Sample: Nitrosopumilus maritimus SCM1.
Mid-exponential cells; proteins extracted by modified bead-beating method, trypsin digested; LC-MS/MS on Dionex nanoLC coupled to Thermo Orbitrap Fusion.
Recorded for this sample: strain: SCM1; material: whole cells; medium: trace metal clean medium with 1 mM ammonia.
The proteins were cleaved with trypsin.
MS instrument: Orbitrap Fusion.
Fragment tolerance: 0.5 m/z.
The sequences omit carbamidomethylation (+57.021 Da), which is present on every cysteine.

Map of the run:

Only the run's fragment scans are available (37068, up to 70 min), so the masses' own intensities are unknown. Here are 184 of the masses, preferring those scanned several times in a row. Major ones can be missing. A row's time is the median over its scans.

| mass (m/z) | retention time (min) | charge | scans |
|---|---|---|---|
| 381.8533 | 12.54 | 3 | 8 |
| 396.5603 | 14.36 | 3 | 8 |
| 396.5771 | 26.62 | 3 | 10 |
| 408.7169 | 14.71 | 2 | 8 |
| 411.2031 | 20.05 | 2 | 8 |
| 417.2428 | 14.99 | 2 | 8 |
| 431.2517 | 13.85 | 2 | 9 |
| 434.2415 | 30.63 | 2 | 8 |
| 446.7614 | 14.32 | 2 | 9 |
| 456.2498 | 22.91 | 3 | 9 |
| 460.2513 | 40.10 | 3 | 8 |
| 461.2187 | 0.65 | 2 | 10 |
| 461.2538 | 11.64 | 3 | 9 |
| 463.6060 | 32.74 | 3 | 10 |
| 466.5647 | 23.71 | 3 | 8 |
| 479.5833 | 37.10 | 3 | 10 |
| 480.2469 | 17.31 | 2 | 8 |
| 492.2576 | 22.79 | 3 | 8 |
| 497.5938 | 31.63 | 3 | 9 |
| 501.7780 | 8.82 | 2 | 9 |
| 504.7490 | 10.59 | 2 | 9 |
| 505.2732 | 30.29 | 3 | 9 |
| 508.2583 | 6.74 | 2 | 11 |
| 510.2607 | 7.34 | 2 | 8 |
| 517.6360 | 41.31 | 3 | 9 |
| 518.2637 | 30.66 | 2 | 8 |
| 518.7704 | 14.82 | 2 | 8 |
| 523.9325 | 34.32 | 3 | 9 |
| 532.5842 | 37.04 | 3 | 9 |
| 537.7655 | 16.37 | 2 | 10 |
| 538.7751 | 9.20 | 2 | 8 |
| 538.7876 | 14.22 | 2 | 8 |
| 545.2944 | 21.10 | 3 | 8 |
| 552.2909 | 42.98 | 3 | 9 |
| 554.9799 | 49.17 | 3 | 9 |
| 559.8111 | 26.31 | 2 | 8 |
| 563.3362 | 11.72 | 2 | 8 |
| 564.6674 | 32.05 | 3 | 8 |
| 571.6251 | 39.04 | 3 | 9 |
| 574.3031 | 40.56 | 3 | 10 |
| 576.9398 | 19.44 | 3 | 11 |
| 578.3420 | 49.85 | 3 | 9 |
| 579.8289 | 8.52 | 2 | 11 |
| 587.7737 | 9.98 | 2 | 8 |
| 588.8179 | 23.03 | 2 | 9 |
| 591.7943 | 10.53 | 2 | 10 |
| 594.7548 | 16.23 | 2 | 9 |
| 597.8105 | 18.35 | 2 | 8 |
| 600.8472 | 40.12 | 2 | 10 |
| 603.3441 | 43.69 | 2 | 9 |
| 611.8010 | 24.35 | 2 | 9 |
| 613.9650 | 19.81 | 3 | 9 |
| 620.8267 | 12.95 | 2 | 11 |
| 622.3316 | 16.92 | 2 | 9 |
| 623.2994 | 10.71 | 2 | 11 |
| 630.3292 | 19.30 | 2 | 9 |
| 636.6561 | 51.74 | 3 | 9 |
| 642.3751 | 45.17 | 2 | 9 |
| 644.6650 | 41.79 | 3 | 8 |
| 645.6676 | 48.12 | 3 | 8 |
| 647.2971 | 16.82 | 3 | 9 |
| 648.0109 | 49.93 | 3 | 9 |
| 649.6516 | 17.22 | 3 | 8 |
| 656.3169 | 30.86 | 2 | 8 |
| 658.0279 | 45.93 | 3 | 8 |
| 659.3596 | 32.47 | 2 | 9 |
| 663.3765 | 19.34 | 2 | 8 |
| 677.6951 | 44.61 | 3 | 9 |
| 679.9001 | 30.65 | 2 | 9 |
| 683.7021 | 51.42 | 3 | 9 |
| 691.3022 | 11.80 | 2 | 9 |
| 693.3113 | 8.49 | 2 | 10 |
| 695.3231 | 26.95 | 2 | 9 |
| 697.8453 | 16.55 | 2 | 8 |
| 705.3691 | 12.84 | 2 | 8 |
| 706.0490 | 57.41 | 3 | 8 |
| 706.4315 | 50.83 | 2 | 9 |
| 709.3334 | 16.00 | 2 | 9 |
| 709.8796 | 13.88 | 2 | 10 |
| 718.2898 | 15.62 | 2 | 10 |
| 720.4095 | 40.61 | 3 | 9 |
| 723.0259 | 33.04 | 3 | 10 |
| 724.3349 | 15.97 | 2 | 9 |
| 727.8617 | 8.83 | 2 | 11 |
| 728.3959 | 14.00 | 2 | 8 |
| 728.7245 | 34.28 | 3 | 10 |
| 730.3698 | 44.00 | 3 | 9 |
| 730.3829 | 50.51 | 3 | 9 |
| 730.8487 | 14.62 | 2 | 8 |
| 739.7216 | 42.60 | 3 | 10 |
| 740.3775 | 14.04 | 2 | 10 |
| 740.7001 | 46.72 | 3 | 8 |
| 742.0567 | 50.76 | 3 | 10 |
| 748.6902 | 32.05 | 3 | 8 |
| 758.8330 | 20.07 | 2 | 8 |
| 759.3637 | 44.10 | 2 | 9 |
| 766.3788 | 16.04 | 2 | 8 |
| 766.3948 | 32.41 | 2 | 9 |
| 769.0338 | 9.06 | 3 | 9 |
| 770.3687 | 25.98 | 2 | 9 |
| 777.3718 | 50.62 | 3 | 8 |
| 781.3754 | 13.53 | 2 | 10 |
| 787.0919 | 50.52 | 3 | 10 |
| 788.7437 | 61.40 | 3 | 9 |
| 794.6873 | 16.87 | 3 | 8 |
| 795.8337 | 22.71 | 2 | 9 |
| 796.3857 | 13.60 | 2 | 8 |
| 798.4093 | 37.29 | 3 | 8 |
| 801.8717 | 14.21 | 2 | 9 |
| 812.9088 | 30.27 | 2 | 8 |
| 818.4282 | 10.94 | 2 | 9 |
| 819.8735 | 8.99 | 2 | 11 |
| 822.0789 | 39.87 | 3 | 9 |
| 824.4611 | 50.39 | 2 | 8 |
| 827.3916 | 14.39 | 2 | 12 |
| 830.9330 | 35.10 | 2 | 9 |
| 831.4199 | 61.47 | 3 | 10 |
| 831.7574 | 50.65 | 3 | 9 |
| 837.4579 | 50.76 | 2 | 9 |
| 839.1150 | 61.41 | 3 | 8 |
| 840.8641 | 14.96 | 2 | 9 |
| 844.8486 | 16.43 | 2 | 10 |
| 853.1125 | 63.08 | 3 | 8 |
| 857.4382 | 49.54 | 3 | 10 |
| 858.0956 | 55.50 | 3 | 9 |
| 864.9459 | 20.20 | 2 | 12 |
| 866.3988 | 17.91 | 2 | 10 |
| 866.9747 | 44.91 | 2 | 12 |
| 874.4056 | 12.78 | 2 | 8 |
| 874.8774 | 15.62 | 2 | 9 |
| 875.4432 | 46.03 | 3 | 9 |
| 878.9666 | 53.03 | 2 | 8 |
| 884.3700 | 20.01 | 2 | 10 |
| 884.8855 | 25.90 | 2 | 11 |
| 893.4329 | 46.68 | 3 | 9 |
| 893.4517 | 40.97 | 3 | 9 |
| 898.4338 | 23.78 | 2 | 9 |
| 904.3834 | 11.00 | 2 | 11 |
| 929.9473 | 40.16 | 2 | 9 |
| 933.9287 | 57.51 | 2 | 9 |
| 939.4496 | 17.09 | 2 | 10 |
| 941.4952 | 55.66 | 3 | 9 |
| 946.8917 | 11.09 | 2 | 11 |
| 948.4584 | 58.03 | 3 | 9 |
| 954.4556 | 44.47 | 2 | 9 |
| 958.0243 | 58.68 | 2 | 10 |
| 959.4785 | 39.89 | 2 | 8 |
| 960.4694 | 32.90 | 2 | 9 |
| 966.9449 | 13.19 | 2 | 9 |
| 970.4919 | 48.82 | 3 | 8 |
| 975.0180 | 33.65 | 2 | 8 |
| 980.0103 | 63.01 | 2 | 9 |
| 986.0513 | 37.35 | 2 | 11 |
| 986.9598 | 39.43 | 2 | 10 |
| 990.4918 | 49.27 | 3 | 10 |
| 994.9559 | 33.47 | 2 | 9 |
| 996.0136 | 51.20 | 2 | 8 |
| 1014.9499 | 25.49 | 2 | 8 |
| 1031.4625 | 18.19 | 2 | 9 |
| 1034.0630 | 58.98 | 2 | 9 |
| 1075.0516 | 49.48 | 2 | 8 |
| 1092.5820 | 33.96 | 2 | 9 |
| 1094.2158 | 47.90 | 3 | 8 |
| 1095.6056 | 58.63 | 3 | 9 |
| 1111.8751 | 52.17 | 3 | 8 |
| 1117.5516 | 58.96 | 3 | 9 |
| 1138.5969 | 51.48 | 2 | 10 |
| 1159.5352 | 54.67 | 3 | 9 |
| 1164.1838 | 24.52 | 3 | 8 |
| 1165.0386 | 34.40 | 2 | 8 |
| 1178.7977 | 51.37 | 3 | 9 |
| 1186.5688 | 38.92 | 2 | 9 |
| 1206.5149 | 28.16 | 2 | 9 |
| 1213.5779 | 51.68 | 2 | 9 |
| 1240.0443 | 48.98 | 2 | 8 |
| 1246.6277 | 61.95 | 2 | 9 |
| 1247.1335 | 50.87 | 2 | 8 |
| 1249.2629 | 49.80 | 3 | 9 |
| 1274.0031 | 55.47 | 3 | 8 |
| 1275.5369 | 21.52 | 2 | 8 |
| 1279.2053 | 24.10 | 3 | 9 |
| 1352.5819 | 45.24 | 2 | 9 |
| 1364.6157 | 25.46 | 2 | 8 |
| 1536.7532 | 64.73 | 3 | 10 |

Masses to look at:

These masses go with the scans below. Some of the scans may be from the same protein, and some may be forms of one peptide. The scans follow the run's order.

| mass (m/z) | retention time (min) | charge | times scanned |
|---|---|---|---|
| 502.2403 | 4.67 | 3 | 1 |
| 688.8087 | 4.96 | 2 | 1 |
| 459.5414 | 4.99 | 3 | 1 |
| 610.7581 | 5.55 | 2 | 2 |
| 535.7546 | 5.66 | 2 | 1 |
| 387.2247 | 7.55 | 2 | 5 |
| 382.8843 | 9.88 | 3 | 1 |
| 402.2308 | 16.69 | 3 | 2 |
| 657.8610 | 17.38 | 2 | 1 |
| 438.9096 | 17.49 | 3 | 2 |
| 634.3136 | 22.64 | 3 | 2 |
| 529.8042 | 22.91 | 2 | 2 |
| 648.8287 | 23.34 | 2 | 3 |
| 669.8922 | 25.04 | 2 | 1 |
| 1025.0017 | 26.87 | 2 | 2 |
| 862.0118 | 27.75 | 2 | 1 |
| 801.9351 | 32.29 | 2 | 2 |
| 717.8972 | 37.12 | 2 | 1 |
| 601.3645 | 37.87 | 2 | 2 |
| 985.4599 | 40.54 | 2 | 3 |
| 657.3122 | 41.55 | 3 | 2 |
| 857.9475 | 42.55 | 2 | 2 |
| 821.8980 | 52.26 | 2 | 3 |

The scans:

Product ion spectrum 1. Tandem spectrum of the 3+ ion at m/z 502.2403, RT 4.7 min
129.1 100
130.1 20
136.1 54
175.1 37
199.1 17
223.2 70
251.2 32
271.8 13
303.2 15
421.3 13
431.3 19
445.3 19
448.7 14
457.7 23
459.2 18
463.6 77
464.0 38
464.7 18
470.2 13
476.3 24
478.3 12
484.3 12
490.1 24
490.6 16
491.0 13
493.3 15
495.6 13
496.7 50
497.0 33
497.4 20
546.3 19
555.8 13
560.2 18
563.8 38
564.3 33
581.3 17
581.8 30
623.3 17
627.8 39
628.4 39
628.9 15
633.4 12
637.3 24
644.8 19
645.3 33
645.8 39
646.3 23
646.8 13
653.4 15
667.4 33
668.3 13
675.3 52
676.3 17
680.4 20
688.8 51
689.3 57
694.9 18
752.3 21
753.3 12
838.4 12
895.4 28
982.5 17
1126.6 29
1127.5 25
Sequences that fit:
1) KSYGSSGYDEQKR, 99%
Protein: Argininosuccinate lyase (argH, A9A331)
Fragment ions: 175.1 (y1); 303.2 (y2); 431.3 (y3); 560.2 (y4); 675.3 (y5); 838.4 (y6); 895.4 (y7); 982.5 (y8); 1126.6 (y10); 563.8 (y10(2+)); 645.3 (y11(2+)); 688.8 (y12(2+)); 667.4 (b7); 496.7 (precursor-18(3+)); 136.1 (imm(Y)); 668.3 (b7 M+1); 676.3 (y5 M+1); 1127.5 (y10 M+1)

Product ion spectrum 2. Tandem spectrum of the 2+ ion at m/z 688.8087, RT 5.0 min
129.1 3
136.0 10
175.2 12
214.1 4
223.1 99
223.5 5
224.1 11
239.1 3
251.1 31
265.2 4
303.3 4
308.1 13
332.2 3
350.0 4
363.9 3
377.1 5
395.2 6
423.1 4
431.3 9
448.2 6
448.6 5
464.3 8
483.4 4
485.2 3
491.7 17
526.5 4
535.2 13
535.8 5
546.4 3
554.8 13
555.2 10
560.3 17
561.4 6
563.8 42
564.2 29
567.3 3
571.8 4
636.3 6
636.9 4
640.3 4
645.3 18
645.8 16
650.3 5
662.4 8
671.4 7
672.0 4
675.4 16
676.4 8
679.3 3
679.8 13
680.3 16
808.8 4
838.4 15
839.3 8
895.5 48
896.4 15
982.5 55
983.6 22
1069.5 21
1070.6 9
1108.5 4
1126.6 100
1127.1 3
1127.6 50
Compared with scan 1, this peptide measures about 128.10 Da lighter. Shared peaks include that scan's y4, y5, y6, y7, y8, y10, y10(2+) and y11(2+).
Sequences that fit:
1) SYGSSGYDEQKR, 99%
Protein: Argininosuccinate lyase (argH, A9A331)
Fragment ions: 175.2 (y1); 303.3 (y2); 431.3 (y3); 560.3 (y4); 675.4 (y5); 838.4 (y6); 895.5 (y7); 448.2 (y7(2+)); 982.5 (y8); 491.7 (y8(2+)); 1069.5 (y9); 535.2 (y9(2+)); 1126.6 (y10); 563.8 (y10(2+)); 645.3 (y11(2+)); 251.1 (b2); 308.1 (b3); 395.2 (b4); 1108.5 (y10-18); 554.8 (y10-18(2+)); 377.1 (b4-18); 464.3 (b5-18); 223.1 (a2); 679.8 (precursor-18(2+)); 136.0 (imm(Y)); 561.4 (y4 M+1); 676.4 (y5 M+1); 839.3 (y6 M+1); 896.4 (y7 M+1); 983.6 (y8 M+1); 1070.6 (y9 M+1)

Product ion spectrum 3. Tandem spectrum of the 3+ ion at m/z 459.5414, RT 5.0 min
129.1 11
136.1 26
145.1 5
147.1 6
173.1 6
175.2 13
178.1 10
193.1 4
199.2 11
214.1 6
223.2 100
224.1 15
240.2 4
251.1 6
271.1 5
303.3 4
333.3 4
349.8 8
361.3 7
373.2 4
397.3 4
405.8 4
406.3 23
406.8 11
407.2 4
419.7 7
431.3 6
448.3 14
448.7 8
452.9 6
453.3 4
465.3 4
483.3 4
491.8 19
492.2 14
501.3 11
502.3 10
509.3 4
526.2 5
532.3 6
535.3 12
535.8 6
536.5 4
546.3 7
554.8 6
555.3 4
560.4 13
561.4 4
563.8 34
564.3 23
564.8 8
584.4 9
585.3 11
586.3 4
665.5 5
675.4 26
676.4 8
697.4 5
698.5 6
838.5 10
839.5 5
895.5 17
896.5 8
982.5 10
Same neutral mass as scan 2, at another charge and at about the same time. The peaks in common include that scan's y5, y6, y7, y7(2+), y8, y8(2+), y9(2+) and y10(2+).
Sequences that fit:
1) SYGSSGYDEQKR, 99%
Protein: Argininosuccinate lyase (argH, A9A331)
Fragment ions: 175.2 (y1); 303.3 (y2); 431.3 (y3); 560.4 (y4); 675.4 (y5); 838.5 (y6); 419.7 (y6(2+)); 895.5 (y7); 448.3 (y7(2+)); 982.5 (y8); 491.8 (y8(2+)); 535.3 (y9(2+)); 563.8 (y10(2+)); 251.1 (b2); 223.2 (a2); 136.1 (imm(Y)); 561.4 (y4 M+1); 676.4 (y5 M+1); 839.5 (y6 M+1); 896.5 (y7 M+1)

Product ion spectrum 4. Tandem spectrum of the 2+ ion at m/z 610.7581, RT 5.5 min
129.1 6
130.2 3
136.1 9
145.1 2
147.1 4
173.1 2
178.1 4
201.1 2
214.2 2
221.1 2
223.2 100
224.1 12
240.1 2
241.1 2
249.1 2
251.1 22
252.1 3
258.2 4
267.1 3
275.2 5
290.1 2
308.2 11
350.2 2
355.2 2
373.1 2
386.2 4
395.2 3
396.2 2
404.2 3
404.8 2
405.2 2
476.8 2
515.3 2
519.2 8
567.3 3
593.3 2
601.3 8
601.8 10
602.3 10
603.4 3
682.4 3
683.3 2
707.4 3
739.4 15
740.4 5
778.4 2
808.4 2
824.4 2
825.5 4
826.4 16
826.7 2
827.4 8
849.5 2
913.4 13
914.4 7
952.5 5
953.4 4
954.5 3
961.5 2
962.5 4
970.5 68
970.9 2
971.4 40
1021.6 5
Relative to scan 3, this peptide measures about 156.10 Da lighter. Recurring here: that scan's b2. Shifted by that mass: that scan's y2 to 147.1 (y1 here), y3 to 275.2 (y2 here), y4 to 404.2 (y3 here), y5 to 519.2 (y4 here), y6 to 682.4 (y5 here).
Sequences that fit:
1) SYGSSGYDEQK, 99%
Protein: Argininosuccinate lyase (argH, A9A331)
Fragment ions: 147.1 (y1); 275.2 (y2); 404.2 (y3); 519.2 (y4); 682.4 (y5); 739.4 (y6); 826.4 (y7); 913.4 (y8); 970.5 (y9); 567.3 (y10(2+)); 251.1 (b2); 308.2 (b3); 395.2 (b4); 129.1 (y1-18); 258.2 (y2-17); 386.2 (y3-18); 952.5 (y9-18); 223.2 (a2); 601.8 (precursor-18(2+)); 136.1 (imm(Y)); 740.4 (y6 M+1); 914.4 (y8 M+1)

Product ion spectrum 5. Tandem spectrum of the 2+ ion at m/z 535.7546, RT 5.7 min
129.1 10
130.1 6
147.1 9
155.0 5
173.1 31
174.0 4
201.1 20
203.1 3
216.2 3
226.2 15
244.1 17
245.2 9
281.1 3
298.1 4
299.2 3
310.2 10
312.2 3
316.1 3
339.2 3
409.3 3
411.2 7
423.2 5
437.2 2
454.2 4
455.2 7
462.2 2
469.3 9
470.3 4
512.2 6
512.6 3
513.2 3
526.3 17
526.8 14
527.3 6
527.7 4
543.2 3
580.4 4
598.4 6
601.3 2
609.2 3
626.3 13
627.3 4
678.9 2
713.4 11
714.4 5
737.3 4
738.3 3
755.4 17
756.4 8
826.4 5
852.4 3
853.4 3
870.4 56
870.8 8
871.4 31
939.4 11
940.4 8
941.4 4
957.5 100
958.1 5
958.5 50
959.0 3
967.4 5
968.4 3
Sequences that fit:
1) LSDENTTYK, 99%
Protein: ABC-type phosphate/phosphonate transport system periplasmic component-like protein (Nmar_0250, A9A318)
Fragment ions: 147.1 (y1); 310.2 (y2); 411.2 (y3); 512.2 (y4); 626.3 (y5); 755.4 (y6); 870.4 (y7); 957.5 (y8); 201.1 (b2); 316.1 (b3); 129.1 (y1-18); 609.2 (y5-17); 737.3 (y6-18); 852.4 (y7-18); 939.4 (y8-18); 298.1 (b3-18); 173.1 (a2); 526.8 (precursor-18(2+)); 627.3 (y5 M+1); 756.4 (y6 M+1)

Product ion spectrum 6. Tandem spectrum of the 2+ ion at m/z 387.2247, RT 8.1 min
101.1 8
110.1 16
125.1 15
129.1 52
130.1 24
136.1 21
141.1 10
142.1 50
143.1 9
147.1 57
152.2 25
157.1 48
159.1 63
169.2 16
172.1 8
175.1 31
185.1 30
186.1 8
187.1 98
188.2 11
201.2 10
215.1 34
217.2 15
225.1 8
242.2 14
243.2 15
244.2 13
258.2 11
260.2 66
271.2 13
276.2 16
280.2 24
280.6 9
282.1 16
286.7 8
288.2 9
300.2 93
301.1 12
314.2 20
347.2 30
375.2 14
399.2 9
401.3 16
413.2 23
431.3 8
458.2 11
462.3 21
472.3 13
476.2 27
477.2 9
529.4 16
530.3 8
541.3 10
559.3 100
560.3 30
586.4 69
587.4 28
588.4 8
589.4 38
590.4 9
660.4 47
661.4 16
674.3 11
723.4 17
Sequences that fit:
1) LTPSDIK, 99%
Protein: Argininosuccinate lyase (argH, A9A331)
Fragment ions: 147.1 (y1); 260.2 (y2); 375.2 (y3); 462.3 (y4); 559.3 (y5); 280.2 (y5(2+)); 660.4 (y6); 215.1 (b2); 399.2 (b4); 129.1 (y1-18); 242.2 (y2-18); 243.2 (y2-17); 541.3 (y5-18); 187.1 (a2); 560.3 (y5 M+1); 661.4 (y6 M+1)

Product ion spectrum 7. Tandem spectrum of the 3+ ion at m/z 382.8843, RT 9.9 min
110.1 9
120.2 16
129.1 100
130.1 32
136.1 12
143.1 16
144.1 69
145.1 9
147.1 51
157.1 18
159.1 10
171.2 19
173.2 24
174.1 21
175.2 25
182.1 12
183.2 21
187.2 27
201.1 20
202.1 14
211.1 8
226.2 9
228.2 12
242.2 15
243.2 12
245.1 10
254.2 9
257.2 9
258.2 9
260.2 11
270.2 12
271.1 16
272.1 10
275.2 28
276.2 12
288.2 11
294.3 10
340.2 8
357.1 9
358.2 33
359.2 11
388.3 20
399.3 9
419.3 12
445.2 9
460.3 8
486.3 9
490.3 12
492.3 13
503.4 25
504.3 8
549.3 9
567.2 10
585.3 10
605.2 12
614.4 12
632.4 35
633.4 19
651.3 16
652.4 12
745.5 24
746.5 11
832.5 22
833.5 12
Sequences that fit:
1) INSSLEDLKK, 99%
Protein: Argininosuccinate lyase (argH, A9A331)
Fragment ions: 147.1 (y1); 275.2 (y2); 388.3 (y3); 503.4 (y4); 632.4 (y5); 745.5 (y6); 832.5 (y7); 460.3 (y8(2+)); 228.2 (b2); 129.1 (y1-18); 257.2 (y2-18); 486.3 (y4-17); 211.1 (b2-17); 258.2 (b5(2+) or y2-17); 504.3 (y4 M+1); 633.4 (y5 M+1); 746.5 (y6 M+1); 833.5 (y7 M+1)

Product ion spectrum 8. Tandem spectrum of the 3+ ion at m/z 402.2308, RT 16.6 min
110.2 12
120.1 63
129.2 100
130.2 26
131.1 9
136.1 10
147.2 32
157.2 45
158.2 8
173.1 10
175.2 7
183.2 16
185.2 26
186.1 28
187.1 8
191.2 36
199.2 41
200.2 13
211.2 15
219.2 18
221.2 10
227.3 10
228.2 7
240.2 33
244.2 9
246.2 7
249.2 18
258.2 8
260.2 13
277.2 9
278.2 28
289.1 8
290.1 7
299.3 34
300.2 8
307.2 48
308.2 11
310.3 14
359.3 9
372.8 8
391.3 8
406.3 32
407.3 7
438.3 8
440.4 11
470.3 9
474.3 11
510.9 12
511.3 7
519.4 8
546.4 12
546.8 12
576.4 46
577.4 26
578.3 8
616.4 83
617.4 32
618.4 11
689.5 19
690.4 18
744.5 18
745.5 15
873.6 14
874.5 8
Sequences that fit:
1) LAFEKPIVCK, 99%
Protein: Elongation factor Tu domain 2 protein (Nmar_0961, A9A2E6)
Fragment ions: 147.2 (y1); 307.2 (y2); 406.3 (y3); 519.4 (y4); 616.4 (y5); 744.5 (y6); 372.8 (y6(2+)); 249.2 (y6(3+)); 873.6 (y7); 510.9 (y8(2+)); 546.4 (y9(2+)); 185.2 (b2); 129.2 (y1-18); 289.1 (y2-18); 391.3 (b7-18(2+)); 157.2 (a2); 120.1 (imm(F)); 407.3 (y3 M+1); 617.4 (y5 M+1); 874.5 (y7 M+1)

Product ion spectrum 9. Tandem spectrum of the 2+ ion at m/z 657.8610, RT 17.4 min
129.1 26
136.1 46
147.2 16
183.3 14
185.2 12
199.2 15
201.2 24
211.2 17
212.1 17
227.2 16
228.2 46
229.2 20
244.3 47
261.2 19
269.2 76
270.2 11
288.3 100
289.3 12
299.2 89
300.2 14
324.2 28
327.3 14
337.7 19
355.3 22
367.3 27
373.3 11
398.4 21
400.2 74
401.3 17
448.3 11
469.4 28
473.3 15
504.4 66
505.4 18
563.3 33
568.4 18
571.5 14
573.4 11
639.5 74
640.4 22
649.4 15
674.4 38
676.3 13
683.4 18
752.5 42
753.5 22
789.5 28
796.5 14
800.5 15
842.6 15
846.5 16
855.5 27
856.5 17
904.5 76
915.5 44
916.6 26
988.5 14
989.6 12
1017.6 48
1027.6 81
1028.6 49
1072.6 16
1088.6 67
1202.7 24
Sequences that fit:
1) SRNDQVVLDIR, 90%
Protein: Argininosuccinate lyase (argH, A9A331)
Fragment ions: 288.3 (y2); 842.6 (y7); 244.3 (b2); 473.3 (b4); 400.2 (b7(2+)); 1027.6 (b9); 227.2 (b2-17); 683.4 (b6-17); 1028.6 (b9 M+1)

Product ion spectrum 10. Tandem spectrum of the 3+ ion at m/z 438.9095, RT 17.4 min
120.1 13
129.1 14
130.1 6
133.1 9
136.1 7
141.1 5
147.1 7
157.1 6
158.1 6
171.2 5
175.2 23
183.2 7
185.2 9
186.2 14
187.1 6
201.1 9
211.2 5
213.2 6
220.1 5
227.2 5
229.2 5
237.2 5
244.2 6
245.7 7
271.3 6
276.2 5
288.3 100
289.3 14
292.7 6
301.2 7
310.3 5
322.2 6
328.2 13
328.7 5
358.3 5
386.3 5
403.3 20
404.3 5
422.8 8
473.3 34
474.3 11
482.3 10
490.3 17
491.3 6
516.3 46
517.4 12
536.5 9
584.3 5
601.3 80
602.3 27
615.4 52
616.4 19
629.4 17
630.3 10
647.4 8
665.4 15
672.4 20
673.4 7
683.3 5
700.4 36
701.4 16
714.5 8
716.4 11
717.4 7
The same neutral mass as scan 9, at another charge and at about the same time. The peaks in common include that scan's b2, b4 and y2.
Sequences that fit:
1) SRNDQVVLDIR, 99%
Protein: Argininosuccinate lyase (argH, A9A331)
Fragment ions: 175.2 (y1); 288.3 (y2); 403.3 (y3); 516.3 (y4); 615.4 (y5); 714.5 (y6); 536.5 (y9(2+)); 244.2 (b2); 358.3 (b3); 473.3 (b4); 601.3 (b5); 301.2 (b5(2+)); 700.4 (b6); 386.3 (y3-17); 227.2 (b2-17); 584.3 (b5-17); 404.3 (y3 M+1); 474.3 (b4 M+1); 517.4 (y4 M+1); 602.3 (b5 M+1); 616.4 (y5 M+1); 701.4 (b6 M+1)

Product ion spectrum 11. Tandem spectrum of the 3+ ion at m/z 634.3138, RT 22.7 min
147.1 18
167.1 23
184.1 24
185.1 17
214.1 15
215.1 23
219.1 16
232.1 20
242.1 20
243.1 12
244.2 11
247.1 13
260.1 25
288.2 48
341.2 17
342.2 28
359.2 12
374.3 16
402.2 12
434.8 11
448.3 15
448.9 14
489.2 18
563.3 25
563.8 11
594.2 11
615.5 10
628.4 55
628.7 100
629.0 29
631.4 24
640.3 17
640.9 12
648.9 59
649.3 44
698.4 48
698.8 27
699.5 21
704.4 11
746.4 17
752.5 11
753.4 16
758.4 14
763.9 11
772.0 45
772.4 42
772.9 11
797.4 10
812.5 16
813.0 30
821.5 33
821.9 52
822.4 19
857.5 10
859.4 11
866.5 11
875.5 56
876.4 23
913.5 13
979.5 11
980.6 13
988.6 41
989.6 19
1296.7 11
Sequences that fit:
1) QMVFVGNHIEDQENLK, 99%
Protein: ABC-type phosphate/phosphonate transport system periplasmic component-like protein (Nmar_0250, A9A318)
Fragment ions: 147.1 (y1); 374.3 (y3); 631.4 (y5); 746.4 (y6); 875.5 (y7); 988.6 (y8); 563.3 (y9(2+)); 1296.7 (y11); 648.9 (y11(2+)); 698.4 (y12(2+)); 772.0 (y13(2+)); 260.1 (b2); 359.2 (b3); 913.5 (b8); 857.5 (y7-18); 242.1 (b2-18); 341.2 (b3-18); 342.2 (b3-17); 758.4 (b7-18); 448.3 (b8-18(2+)); 232.1 (a2); 812.5 (b14-18(2+) or y14-18(2+)); 821.5 (y14(2+) or b14(2+)); 628.7 (precursor-18(3+)); 876.4 (y7 M+1); 989.6 (y8 M+1)

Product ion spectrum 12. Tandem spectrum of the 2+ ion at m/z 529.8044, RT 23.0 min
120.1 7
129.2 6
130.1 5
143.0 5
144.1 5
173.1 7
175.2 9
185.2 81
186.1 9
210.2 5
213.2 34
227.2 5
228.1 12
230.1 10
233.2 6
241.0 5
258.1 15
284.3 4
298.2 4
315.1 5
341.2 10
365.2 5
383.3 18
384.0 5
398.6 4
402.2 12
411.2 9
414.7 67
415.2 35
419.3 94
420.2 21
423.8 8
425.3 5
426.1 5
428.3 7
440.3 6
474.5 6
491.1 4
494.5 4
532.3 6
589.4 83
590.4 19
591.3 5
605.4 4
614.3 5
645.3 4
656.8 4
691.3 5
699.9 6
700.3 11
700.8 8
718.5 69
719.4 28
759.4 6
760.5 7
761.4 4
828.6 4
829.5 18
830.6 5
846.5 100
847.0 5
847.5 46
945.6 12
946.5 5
Sequences that fit:
1) LVQEGIPFR, 99%
Protein: Argininosuccinate lyase (argH, A9A331)
Fragment ions: 175.2 (y1); 419.3 (y3); 589.4 (y5); 718.5 (y6); 846.5 (y7); 423.8 (y7(2+)); 945.6 (y8); 213.2 (b2); 341.2 (b3); 402.2 (y3-17); 700.3 (y6-18); 828.6 (y7-18); 829.5 (y7-17); 414.7 (y7-18(2+)); 185.2 (a2); 120.1 (imm(F)); 420.2 (y3 M+1); 590.4 (y5 M+1); 830.6 (y7-17 M+1); 946.5 (y8 M+1)

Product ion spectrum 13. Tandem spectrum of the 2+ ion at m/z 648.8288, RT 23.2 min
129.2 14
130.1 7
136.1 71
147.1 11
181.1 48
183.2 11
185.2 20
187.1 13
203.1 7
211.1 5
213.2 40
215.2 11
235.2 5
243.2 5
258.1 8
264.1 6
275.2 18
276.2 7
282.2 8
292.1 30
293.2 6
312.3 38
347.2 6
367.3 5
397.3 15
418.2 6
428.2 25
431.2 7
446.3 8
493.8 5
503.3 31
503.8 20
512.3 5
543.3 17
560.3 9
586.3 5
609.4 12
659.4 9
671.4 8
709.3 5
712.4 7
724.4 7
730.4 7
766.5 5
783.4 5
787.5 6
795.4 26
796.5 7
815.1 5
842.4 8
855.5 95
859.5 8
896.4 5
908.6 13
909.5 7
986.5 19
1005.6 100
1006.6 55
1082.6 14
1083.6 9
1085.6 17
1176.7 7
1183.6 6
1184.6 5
Sequences that fit:
1) YQPLADYVAEK, 99%
Protein: ABC-type phosphate/phosphonate transport system periplasmic component-like protein (Nmar_0250, A9A318)
Fragment ions: 147.1 (y1); 276.2 (y2); 347.2 (y3); 446.3 (y4); 609.4 (y5); 724.4 (y6); 795.4 (y7); 908.6 (y8); 1005.6 (y9); 503.3 (y9(2+)); 292.1 (b2); 129.2 (y1-18); 258.1 (y2-18); 428.2 (y4-18); 275.2 (b2-17); 671.4 (b6-17); 264.1 (a2); 796.5 (y7 M+1); 909.5 (y8 M+1); 1006.6 (y9 M+1)

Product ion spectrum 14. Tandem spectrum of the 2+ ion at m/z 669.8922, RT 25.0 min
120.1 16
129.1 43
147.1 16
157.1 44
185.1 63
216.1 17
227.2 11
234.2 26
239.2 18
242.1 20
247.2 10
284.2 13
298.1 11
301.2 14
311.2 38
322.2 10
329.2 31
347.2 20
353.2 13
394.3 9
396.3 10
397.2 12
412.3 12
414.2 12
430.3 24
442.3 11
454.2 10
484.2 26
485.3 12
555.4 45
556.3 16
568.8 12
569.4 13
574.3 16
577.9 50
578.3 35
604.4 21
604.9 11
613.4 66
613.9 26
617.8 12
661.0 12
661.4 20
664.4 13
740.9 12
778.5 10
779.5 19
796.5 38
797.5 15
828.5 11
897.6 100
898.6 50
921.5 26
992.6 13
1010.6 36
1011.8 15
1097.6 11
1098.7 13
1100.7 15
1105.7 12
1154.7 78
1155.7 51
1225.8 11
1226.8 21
Sequences that fit:
1) IAGSLTQLAHLSK, 99%
Protein: Argininosuccinate lyase (argH, A9A331)
Fragment ions: 147.1 (y1); 234.2 (y2); 347.2 (y3); 484.2 (y4); 555.4 (y5); 796.5 (y7); 897.6 (y8); 1010.6 (y9); 1097.6 (y10); 1154.7 (y11); 577.9 (y11(2+)); 1225.8 (y12); 613.4 (y12(2+)); 185.1 (b2); 242.1 (b3); 329.2 (b4); 442.3 (b5); 992.6 (b10); 1105.7 (b11); 129.1 (y1-18); 778.5 (y7-18); 779.5 (y7-17); 311.2 (b4-18); 157.1 (a2); 301.2 (a4); 414.2 (a5); 661.0 (precursor-18(2+)); 485.3 (y4 M+1); 556.3 (y5 M+1); 797.5 (y7 M+1); 898.6 (y8 M+1); 1011.8 (y9 M+1); 1155.7 (y11 M+1)

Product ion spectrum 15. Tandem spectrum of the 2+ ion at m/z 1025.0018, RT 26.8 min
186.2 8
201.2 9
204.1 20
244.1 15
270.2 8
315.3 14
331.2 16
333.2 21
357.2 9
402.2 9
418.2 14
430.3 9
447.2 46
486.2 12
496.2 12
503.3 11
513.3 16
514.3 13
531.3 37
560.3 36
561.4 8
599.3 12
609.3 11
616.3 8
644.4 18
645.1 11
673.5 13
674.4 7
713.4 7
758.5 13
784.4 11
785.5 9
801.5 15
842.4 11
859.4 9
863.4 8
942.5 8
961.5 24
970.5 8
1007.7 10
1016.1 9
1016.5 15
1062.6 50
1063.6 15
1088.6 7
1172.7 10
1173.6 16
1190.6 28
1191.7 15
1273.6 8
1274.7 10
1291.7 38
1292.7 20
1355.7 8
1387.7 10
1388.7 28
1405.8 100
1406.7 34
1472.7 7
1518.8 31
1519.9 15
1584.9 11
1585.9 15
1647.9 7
Sequences that fit:
1) LSSNEINTQTCQLLNEGK, 99%
Protein: Periplasmic binding protein (Nmar_0976, A9A3E0)
Fragment ions: 204.1 (y2); 333.2 (y3); 447.2 (y4); 560.3 (y5); 673.5 (y6); 801.5 (y7); 961.5 (y8); 1062.6 (y9); 1190.6 (y10); 1291.7 (y11); 1405.8 (y12); 1518.8 (y13); 1647.9 (y14); 201.2 (b2); 402.2 (b4); 531.3 (b5); 644.4 (b6); 758.5 (b7); 859.4 (b8); 1088.6 (b10); 186.2 (y2-18); 430.3 (y4-17); 784.4 (y7-17); 1172.7 (y10-18); 1173.6 (y10-17); 1273.6 (y11-18); 1274.7 (y11-17); 1387.7 (y12-18); 1388.7 (y12-17); 270.2 (b3-18); 513.3 (b5-18); 842.4 (b8-17); 970.5 (b9-17); 1472.7 (b13-17); 1584.9 (b14-18); 1585.9 (b14-17); 503.3 (a5); 616.3 (a6); 1016.1 (precursor-18(2+)); 561.4 (y5 M+1); 674.4 (y6 M+1); 1063.6 (y9 M+1); 1191.7 (y10 M+1); 1292.7 (y11 M+1); 1406.7 (y12 M+1); 1519.9 (y13 M+1)

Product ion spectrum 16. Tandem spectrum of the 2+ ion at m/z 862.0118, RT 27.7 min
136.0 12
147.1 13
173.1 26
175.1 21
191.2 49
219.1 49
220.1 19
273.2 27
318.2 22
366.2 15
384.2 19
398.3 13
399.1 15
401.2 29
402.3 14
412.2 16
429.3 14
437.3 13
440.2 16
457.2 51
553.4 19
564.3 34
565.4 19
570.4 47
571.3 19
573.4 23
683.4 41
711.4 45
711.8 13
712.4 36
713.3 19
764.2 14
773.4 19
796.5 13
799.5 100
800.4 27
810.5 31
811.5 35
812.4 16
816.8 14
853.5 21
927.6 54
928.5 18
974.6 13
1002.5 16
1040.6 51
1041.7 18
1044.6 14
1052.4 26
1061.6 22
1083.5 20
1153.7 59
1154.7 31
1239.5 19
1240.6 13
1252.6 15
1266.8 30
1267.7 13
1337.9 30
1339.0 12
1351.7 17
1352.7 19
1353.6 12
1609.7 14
Sequences that fit:
1) SGQIAIILKPESPTIR, 99%
Protein: Elongation factor Tu domain 2 protein (Nmar_0961, A9A2E6)
Fragment ions: 175.1 (y1); 573.4 (y5); 799.5 (y7); 927.6 (y8); 1040.6 (y9); 1153.7 (y10); 1266.8 (y11); 1337.9 (y12); 273.2 (b3); 457.2 (b5); 570.4 (b6); 683.4 (b7); 796.5 (b8); 440.2 (b5-17); 553.4 (b6-17); 429.3 (a5); 571.3 (b6 M+1); 800.4 (y7 M+1); 928.5 (y8 M+1); 1041.7 (y9 M+1); 1154.7 (y10 M+1); 1267.7 (y11 M+1); 1339.0 (y12 M+1)

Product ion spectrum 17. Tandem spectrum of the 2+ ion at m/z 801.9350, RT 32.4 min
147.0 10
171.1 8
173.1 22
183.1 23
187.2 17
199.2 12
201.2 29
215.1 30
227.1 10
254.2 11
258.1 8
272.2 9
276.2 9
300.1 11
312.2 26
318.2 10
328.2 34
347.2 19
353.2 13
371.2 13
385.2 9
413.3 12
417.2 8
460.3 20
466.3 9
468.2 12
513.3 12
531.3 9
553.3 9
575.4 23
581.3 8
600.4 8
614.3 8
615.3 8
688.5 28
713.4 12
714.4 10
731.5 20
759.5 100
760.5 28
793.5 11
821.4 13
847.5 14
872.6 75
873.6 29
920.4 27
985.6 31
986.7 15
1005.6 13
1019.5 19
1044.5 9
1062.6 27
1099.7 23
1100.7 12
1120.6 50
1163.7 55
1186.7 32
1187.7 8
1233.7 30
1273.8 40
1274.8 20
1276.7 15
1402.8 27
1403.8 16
Sequences that fit:
1) VTESSNLIALDIAEK, 99%
Protein: Argininosuccinate lyase (argH, A9A331)
Fragment ions: 276.2 (y2); 347.2 (y3); 460.3 (y4); 575.4 (y5); 688.5 (y6); 759.5 (y7); 872.6 (y8); 985.6 (y9); 1099.7 (y10); 1186.7 (y11); 1273.8 (y12); 1402.8 (y13); 201.2 (b2); 417.2 (b4); 731.5 (b7); 258.1 (y2-18); 312.2 (b3-18); 600.4 (b6-18); 713.4 (b7-18); 173.1 (a2); 760.5 (y7 M+1); 873.6 (y8 M+1); 986.7 (y9 M+1); 1100.7 (y10 M+1); 1187.7 (y11 M+1); 1274.8 (y12 M+1); 1403.8 (y13 M+1)

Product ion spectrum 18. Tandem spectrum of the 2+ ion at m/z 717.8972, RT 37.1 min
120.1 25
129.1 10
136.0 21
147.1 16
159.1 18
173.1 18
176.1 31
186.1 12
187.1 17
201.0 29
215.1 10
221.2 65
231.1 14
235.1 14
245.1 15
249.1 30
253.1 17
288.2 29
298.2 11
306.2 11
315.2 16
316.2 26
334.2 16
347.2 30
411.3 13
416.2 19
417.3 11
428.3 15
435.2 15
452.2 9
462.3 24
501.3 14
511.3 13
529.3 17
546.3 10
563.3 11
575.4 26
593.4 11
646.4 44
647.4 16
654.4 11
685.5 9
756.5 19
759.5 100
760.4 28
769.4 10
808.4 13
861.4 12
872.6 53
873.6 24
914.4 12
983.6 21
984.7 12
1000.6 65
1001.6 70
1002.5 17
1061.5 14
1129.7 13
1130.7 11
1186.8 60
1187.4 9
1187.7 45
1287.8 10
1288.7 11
Sequences that fit:
1) FTGEQIIALDSLK, 99%
Protein: Elongation factor Tu domain 2 protein (Nmar_0961, A9A2E6)
Fragment ions: 147.1 (y1); 347.2 (y3); 462.3 (y4); 575.4 (y5); 646.4 (y6); 759.5 (y7); 872.6 (y8); 1000.6 (y9); 1129.7 (y10); 1186.8 (y11); 1287.8 (y12); 249.1 (b2); 306.2 (b3); 435.2 (b4); 563.3 (b5); 1288.7 (b12); 129.1 (y1-18); 983.6 (y9-17); 231.1 (b2-18); 288.2 (b3-18); 546.3 (b5-17); 221.2 (a2); 647.4 (y6 M+1); 760.4 (y7 M+1); 873.6 (y8 M+1); 984.7 (y9-17 M+1); 1130.7 (y10 M+1)

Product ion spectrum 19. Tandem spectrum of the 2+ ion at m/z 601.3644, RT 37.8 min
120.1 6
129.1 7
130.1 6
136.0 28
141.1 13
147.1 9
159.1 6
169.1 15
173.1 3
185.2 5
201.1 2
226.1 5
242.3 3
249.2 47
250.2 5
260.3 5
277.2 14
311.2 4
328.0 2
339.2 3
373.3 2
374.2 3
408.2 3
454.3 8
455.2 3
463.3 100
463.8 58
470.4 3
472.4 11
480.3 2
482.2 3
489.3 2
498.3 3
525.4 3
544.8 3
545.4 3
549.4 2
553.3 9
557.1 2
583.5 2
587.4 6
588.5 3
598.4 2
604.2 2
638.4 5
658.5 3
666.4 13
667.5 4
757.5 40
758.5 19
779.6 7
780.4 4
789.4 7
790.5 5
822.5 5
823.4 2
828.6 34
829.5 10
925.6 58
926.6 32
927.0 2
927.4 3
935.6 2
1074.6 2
Sequences that fit:
1) LYPAGIDVLIK, 99%
Protein: Elongation factor Tu domain 2 protein (Nmar_0961, A9A2E6)
Fragment ions: 147.1 (y1); 260.3 (y2); 373.3 (y3); 472.4 (y4); 757.5 (y7); 828.6 (y8); 925.6 (y9); 463.3 (y9(2+)); 544.8 (y10(2+)); 277.2 (b2); 374.2 (b3); 829.5 (b8); 129.1 (y1-18); 242.3 (y2-18); 249.2 (a2); 136.0 (imm(Y)); 758.5 (y7 M+1); 926.6 (y9 M+1)

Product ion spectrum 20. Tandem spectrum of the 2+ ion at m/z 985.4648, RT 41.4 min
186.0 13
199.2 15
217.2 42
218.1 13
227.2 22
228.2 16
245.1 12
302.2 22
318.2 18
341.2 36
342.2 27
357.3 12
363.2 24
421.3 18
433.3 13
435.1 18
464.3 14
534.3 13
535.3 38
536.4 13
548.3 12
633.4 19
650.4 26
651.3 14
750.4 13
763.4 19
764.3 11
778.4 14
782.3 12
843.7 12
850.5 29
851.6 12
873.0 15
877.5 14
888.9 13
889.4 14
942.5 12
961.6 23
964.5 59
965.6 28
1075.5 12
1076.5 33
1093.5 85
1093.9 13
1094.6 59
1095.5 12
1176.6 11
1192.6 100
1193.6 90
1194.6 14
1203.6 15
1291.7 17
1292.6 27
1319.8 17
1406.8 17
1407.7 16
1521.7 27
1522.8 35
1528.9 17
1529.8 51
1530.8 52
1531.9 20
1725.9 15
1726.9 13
Sequences that fit:
1) MLGFDDVVENSIDATSTR, 99%
Protein: Argininosuccinate lyase (argH, A9A331)
Fragment ions: 363.2 (y3); 464.3 (y4); 535.3 (y5); 650.4 (y6); 763.4 (y7); 850.5 (y8); 964.5 (y9); 1093.5 (y10); 1192.6 (y11); 1291.7 (y12); 1406.8 (y13); 1521.7 (y14); 1725.9 (y16); 245.1 (b2); 302.2 (b3); 778.4 (b7); 877.5 (b8); 633.4 (y6-17); 1075.5 (y10-18); 1076.5 (y10-17); 227.2 (b2-18); 217.2 (a2); 421.3 (a4); 750.4 (a7); 1292.6 (a12); 536.4 (y5 M+1); 764.3 (y7 M+1); 851.6 (y8 M+1); 965.6 (y9 M+1); 1193.6 (y11 M+1); 1407.7 (y13 M+1); 1726.9 (y16 M+1)

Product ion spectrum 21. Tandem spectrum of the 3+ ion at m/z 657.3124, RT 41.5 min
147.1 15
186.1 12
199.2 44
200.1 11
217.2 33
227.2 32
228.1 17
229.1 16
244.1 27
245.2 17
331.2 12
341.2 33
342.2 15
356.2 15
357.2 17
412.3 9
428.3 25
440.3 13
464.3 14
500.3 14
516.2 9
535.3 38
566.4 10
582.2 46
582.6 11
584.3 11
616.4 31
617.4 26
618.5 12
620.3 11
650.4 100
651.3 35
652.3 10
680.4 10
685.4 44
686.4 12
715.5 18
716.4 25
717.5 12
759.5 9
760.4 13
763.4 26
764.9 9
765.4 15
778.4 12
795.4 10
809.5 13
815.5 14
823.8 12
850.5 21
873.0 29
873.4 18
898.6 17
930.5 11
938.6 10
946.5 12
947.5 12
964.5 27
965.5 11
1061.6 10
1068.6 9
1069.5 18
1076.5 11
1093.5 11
The same neutral mass as scan 20, at another charge and at about the same time. The peaks in common include scan 20's b7, y4, y5, y6, y7, y8, y9 and y10.
Sequences that fit:
1) MLGFDDVVENSIDATSTR, 99%
Protein: Argininosuccinate lyase (argH, A9A331)
Fragment ions: 464.3 (y4); 535.3 (y5); 650.4 (y6); 763.4 (y7); 850.5 (y8); 964.5 (y9); 1093.5 (y10); 778.4 (b7); 898.6 (b17(2+)); 946.5 (y9-18); 1076.5 (y10-17); 227.2 (b2-18); 760.4 (b7-18); 795.4 (b15-18(2+)); 217.2 (a2); 651.3 (y6 M+1); 965.5 (y9 M+1)

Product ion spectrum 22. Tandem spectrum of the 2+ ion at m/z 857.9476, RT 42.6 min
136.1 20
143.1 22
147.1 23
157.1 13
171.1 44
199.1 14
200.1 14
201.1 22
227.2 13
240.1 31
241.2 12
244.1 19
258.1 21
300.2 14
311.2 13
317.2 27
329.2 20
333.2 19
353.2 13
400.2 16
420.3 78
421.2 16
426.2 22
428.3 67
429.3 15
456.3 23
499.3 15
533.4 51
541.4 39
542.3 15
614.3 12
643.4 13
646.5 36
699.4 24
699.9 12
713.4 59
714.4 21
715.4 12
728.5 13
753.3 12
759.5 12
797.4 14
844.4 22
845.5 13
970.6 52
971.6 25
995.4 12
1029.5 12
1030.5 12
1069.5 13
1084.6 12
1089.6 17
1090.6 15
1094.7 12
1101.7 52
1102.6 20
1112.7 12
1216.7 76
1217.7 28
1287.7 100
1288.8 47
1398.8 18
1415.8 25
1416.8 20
Sequences that fit:
1) VAEQADMNPLLLSWK, 99%
Protein: ABC-type phosphate/phosphonate transport system periplasmic component-like protein (Nmar_0250, A9A318)
Fragment ions: 147.1 (y1); 333.2 (y2); 420.3 (y3); 533.4 (y4); 646.5 (y5); 759.5 (y6); 970.6 (y8); 1101.7 (y9); 1216.7 (y10); 1287.7 (y11); 1415.8 (y12); 171.1 (b2); 300.2 (b3); 428.3 (b4); 499.3 (b5); 614.3 (b6); 1069.5 (b10); 1084.6 (y9-17); 400.2 (a4); 421.2 (y3 M+1); 429.3 (b4 M+1); 971.6 (y8 M+1); 1102.6 (y9 M+1); 1217.7 (y10 M+1); 1288.8 (y11 M+1); 1416.8 (y12 M+1)

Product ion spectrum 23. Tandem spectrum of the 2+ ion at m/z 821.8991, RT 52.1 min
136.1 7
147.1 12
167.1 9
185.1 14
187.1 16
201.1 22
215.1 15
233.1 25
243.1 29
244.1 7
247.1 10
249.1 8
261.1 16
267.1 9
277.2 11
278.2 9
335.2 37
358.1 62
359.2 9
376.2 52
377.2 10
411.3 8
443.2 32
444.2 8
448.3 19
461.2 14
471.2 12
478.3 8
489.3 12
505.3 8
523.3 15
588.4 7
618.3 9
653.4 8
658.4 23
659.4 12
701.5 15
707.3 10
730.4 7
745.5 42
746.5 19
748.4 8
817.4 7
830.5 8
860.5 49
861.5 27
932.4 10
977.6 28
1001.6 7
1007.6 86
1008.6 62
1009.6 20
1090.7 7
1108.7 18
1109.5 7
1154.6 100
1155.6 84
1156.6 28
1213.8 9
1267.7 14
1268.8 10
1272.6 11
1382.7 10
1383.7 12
Sequences that fit:
1) EMDIFFDSPLIGMK, 99%
Protein: ABC-type phosphate/phosphonate transport system periplasmic component-like protein (Nmar_0250, A9A318)
Fragment ions: 147.1 (y1); 278.2 (y2); 335.2 (y3); 448.3 (y4); 658.4 (y6); 745.5 (y7); 860.5 (y8); 1007.6 (y9); 1154.6 (y10); 1267.7 (y11); 1382.7 (y12); 261.1 (b2); 376.2 (b3); 489.3 (b4); 748.4 (y13-18(2+)); 243.1 (b2-18); 358.1 (b3-18); 471.2 (b4-18); 618.3 (b5-18); 233.1 (a2); 461.2 (a4); 359.2 (b3-18 M+1); 377.2 (b3 M+1); 659.4 (y6 M+1); 746.5 (y7 M+1); 861.5 (y8 M+1); 1008.6 (y9 M+1); 1155.6 (y10 M+1); 1268.8 (y11 M+1)

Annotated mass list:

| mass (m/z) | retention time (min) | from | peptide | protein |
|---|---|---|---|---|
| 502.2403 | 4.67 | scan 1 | KSYGSSGYDEQKR | argH |
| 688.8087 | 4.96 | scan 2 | SYGSSGYDEQKR | argH |
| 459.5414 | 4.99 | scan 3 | SYGSSGYDEQKR | argH |
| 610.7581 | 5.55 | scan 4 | SYGSSGYDEQK | argH |
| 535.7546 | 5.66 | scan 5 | LSDENTTYK | ABC-type phosphate/phosphonate transport system periplasmic component-like protein (A9A318) |
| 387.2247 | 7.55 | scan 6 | LTPSDIK | argH |
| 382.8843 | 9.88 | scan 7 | INSSLEDLKK | argH |
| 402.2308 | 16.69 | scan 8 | LAFEKPIVCK | Elongation factor Tu domain 2 protein (A9A2E6) |
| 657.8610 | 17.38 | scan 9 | SRNDQVVLDIR | argH |
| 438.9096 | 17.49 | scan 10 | SRNDQVVLDIR | argH |
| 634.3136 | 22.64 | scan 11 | QMVFVGNHIEDQENLK | ABC-type phosphate/phosphonate transport system periplasmic component-like protein (A9A318) |
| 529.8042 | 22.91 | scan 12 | LVQEGIPFR | argH |
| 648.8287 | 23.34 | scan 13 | YQPLADYVAEK | ABC-type phosphate/phosphonate transport system periplasmic component-like protein (A9A318) |
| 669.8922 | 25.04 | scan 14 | IAGSLTQLAHLSK | argH |
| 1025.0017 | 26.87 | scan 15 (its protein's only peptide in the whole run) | LSSNEINTQTCQLLNEGK | Periplasmic binding protein (A9A3E0) (rests on one peptide) |
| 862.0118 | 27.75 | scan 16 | SGQIAIILKPESPTIR | Elongation factor Tu domain 2 protein (A9A2E6) |
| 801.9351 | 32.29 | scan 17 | VTESSNLIALDIAEK | argH |
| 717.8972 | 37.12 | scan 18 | FTGEQIIALDSLK | Elongation factor Tu domain 2 protein (A9A2E6) |
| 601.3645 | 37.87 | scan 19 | LYPAGIDVLIK | Elongation factor Tu domain 2 protein (A9A2E6) |
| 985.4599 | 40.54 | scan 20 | MLGFDDVVENSIDATSTR | argH |
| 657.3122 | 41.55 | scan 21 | MLGFDDVVENSIDATSTR | argH |
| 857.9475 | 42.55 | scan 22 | VAEQADMNPLLLSWK | ABC-type phosphate/phosphonate transport system periplasmic component-like protein (A9A318) |
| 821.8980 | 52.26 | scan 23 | EMDIFFDSPLIGMK | ABC-type phosphate/phosphonate transport system periplasmic component-like protein (A9A318) |

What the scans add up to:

- Scans 1, 2, 3, 4, 6, 7, 9, 10, 12, 14, 17, 20 and 21: 10 peptides of Argininosuccinate lyase (argH, A9A331). These scans cover residues 102-112, 209-226, 353-376, 381-393, 399-405, 435-447 and 470-479 of its 485 residues.
- Scans 5, 11, 13, 22 and 23: 5 peptides of ABC-type phosphate/phosphonate transport system periplasmic component-like protein (Nmar_0250, A9A318). These scans cover residues 69-88, 108-136 and 249-264 of its 309 residues.
- Scans 8, 16, 18 and 19: 4 peptides of Elongation factor Tu domain 2 protein (Nmar_0961, A9A2E6). These scans cover residues 75-87, 174-184 and 273-298 of its 306 residues.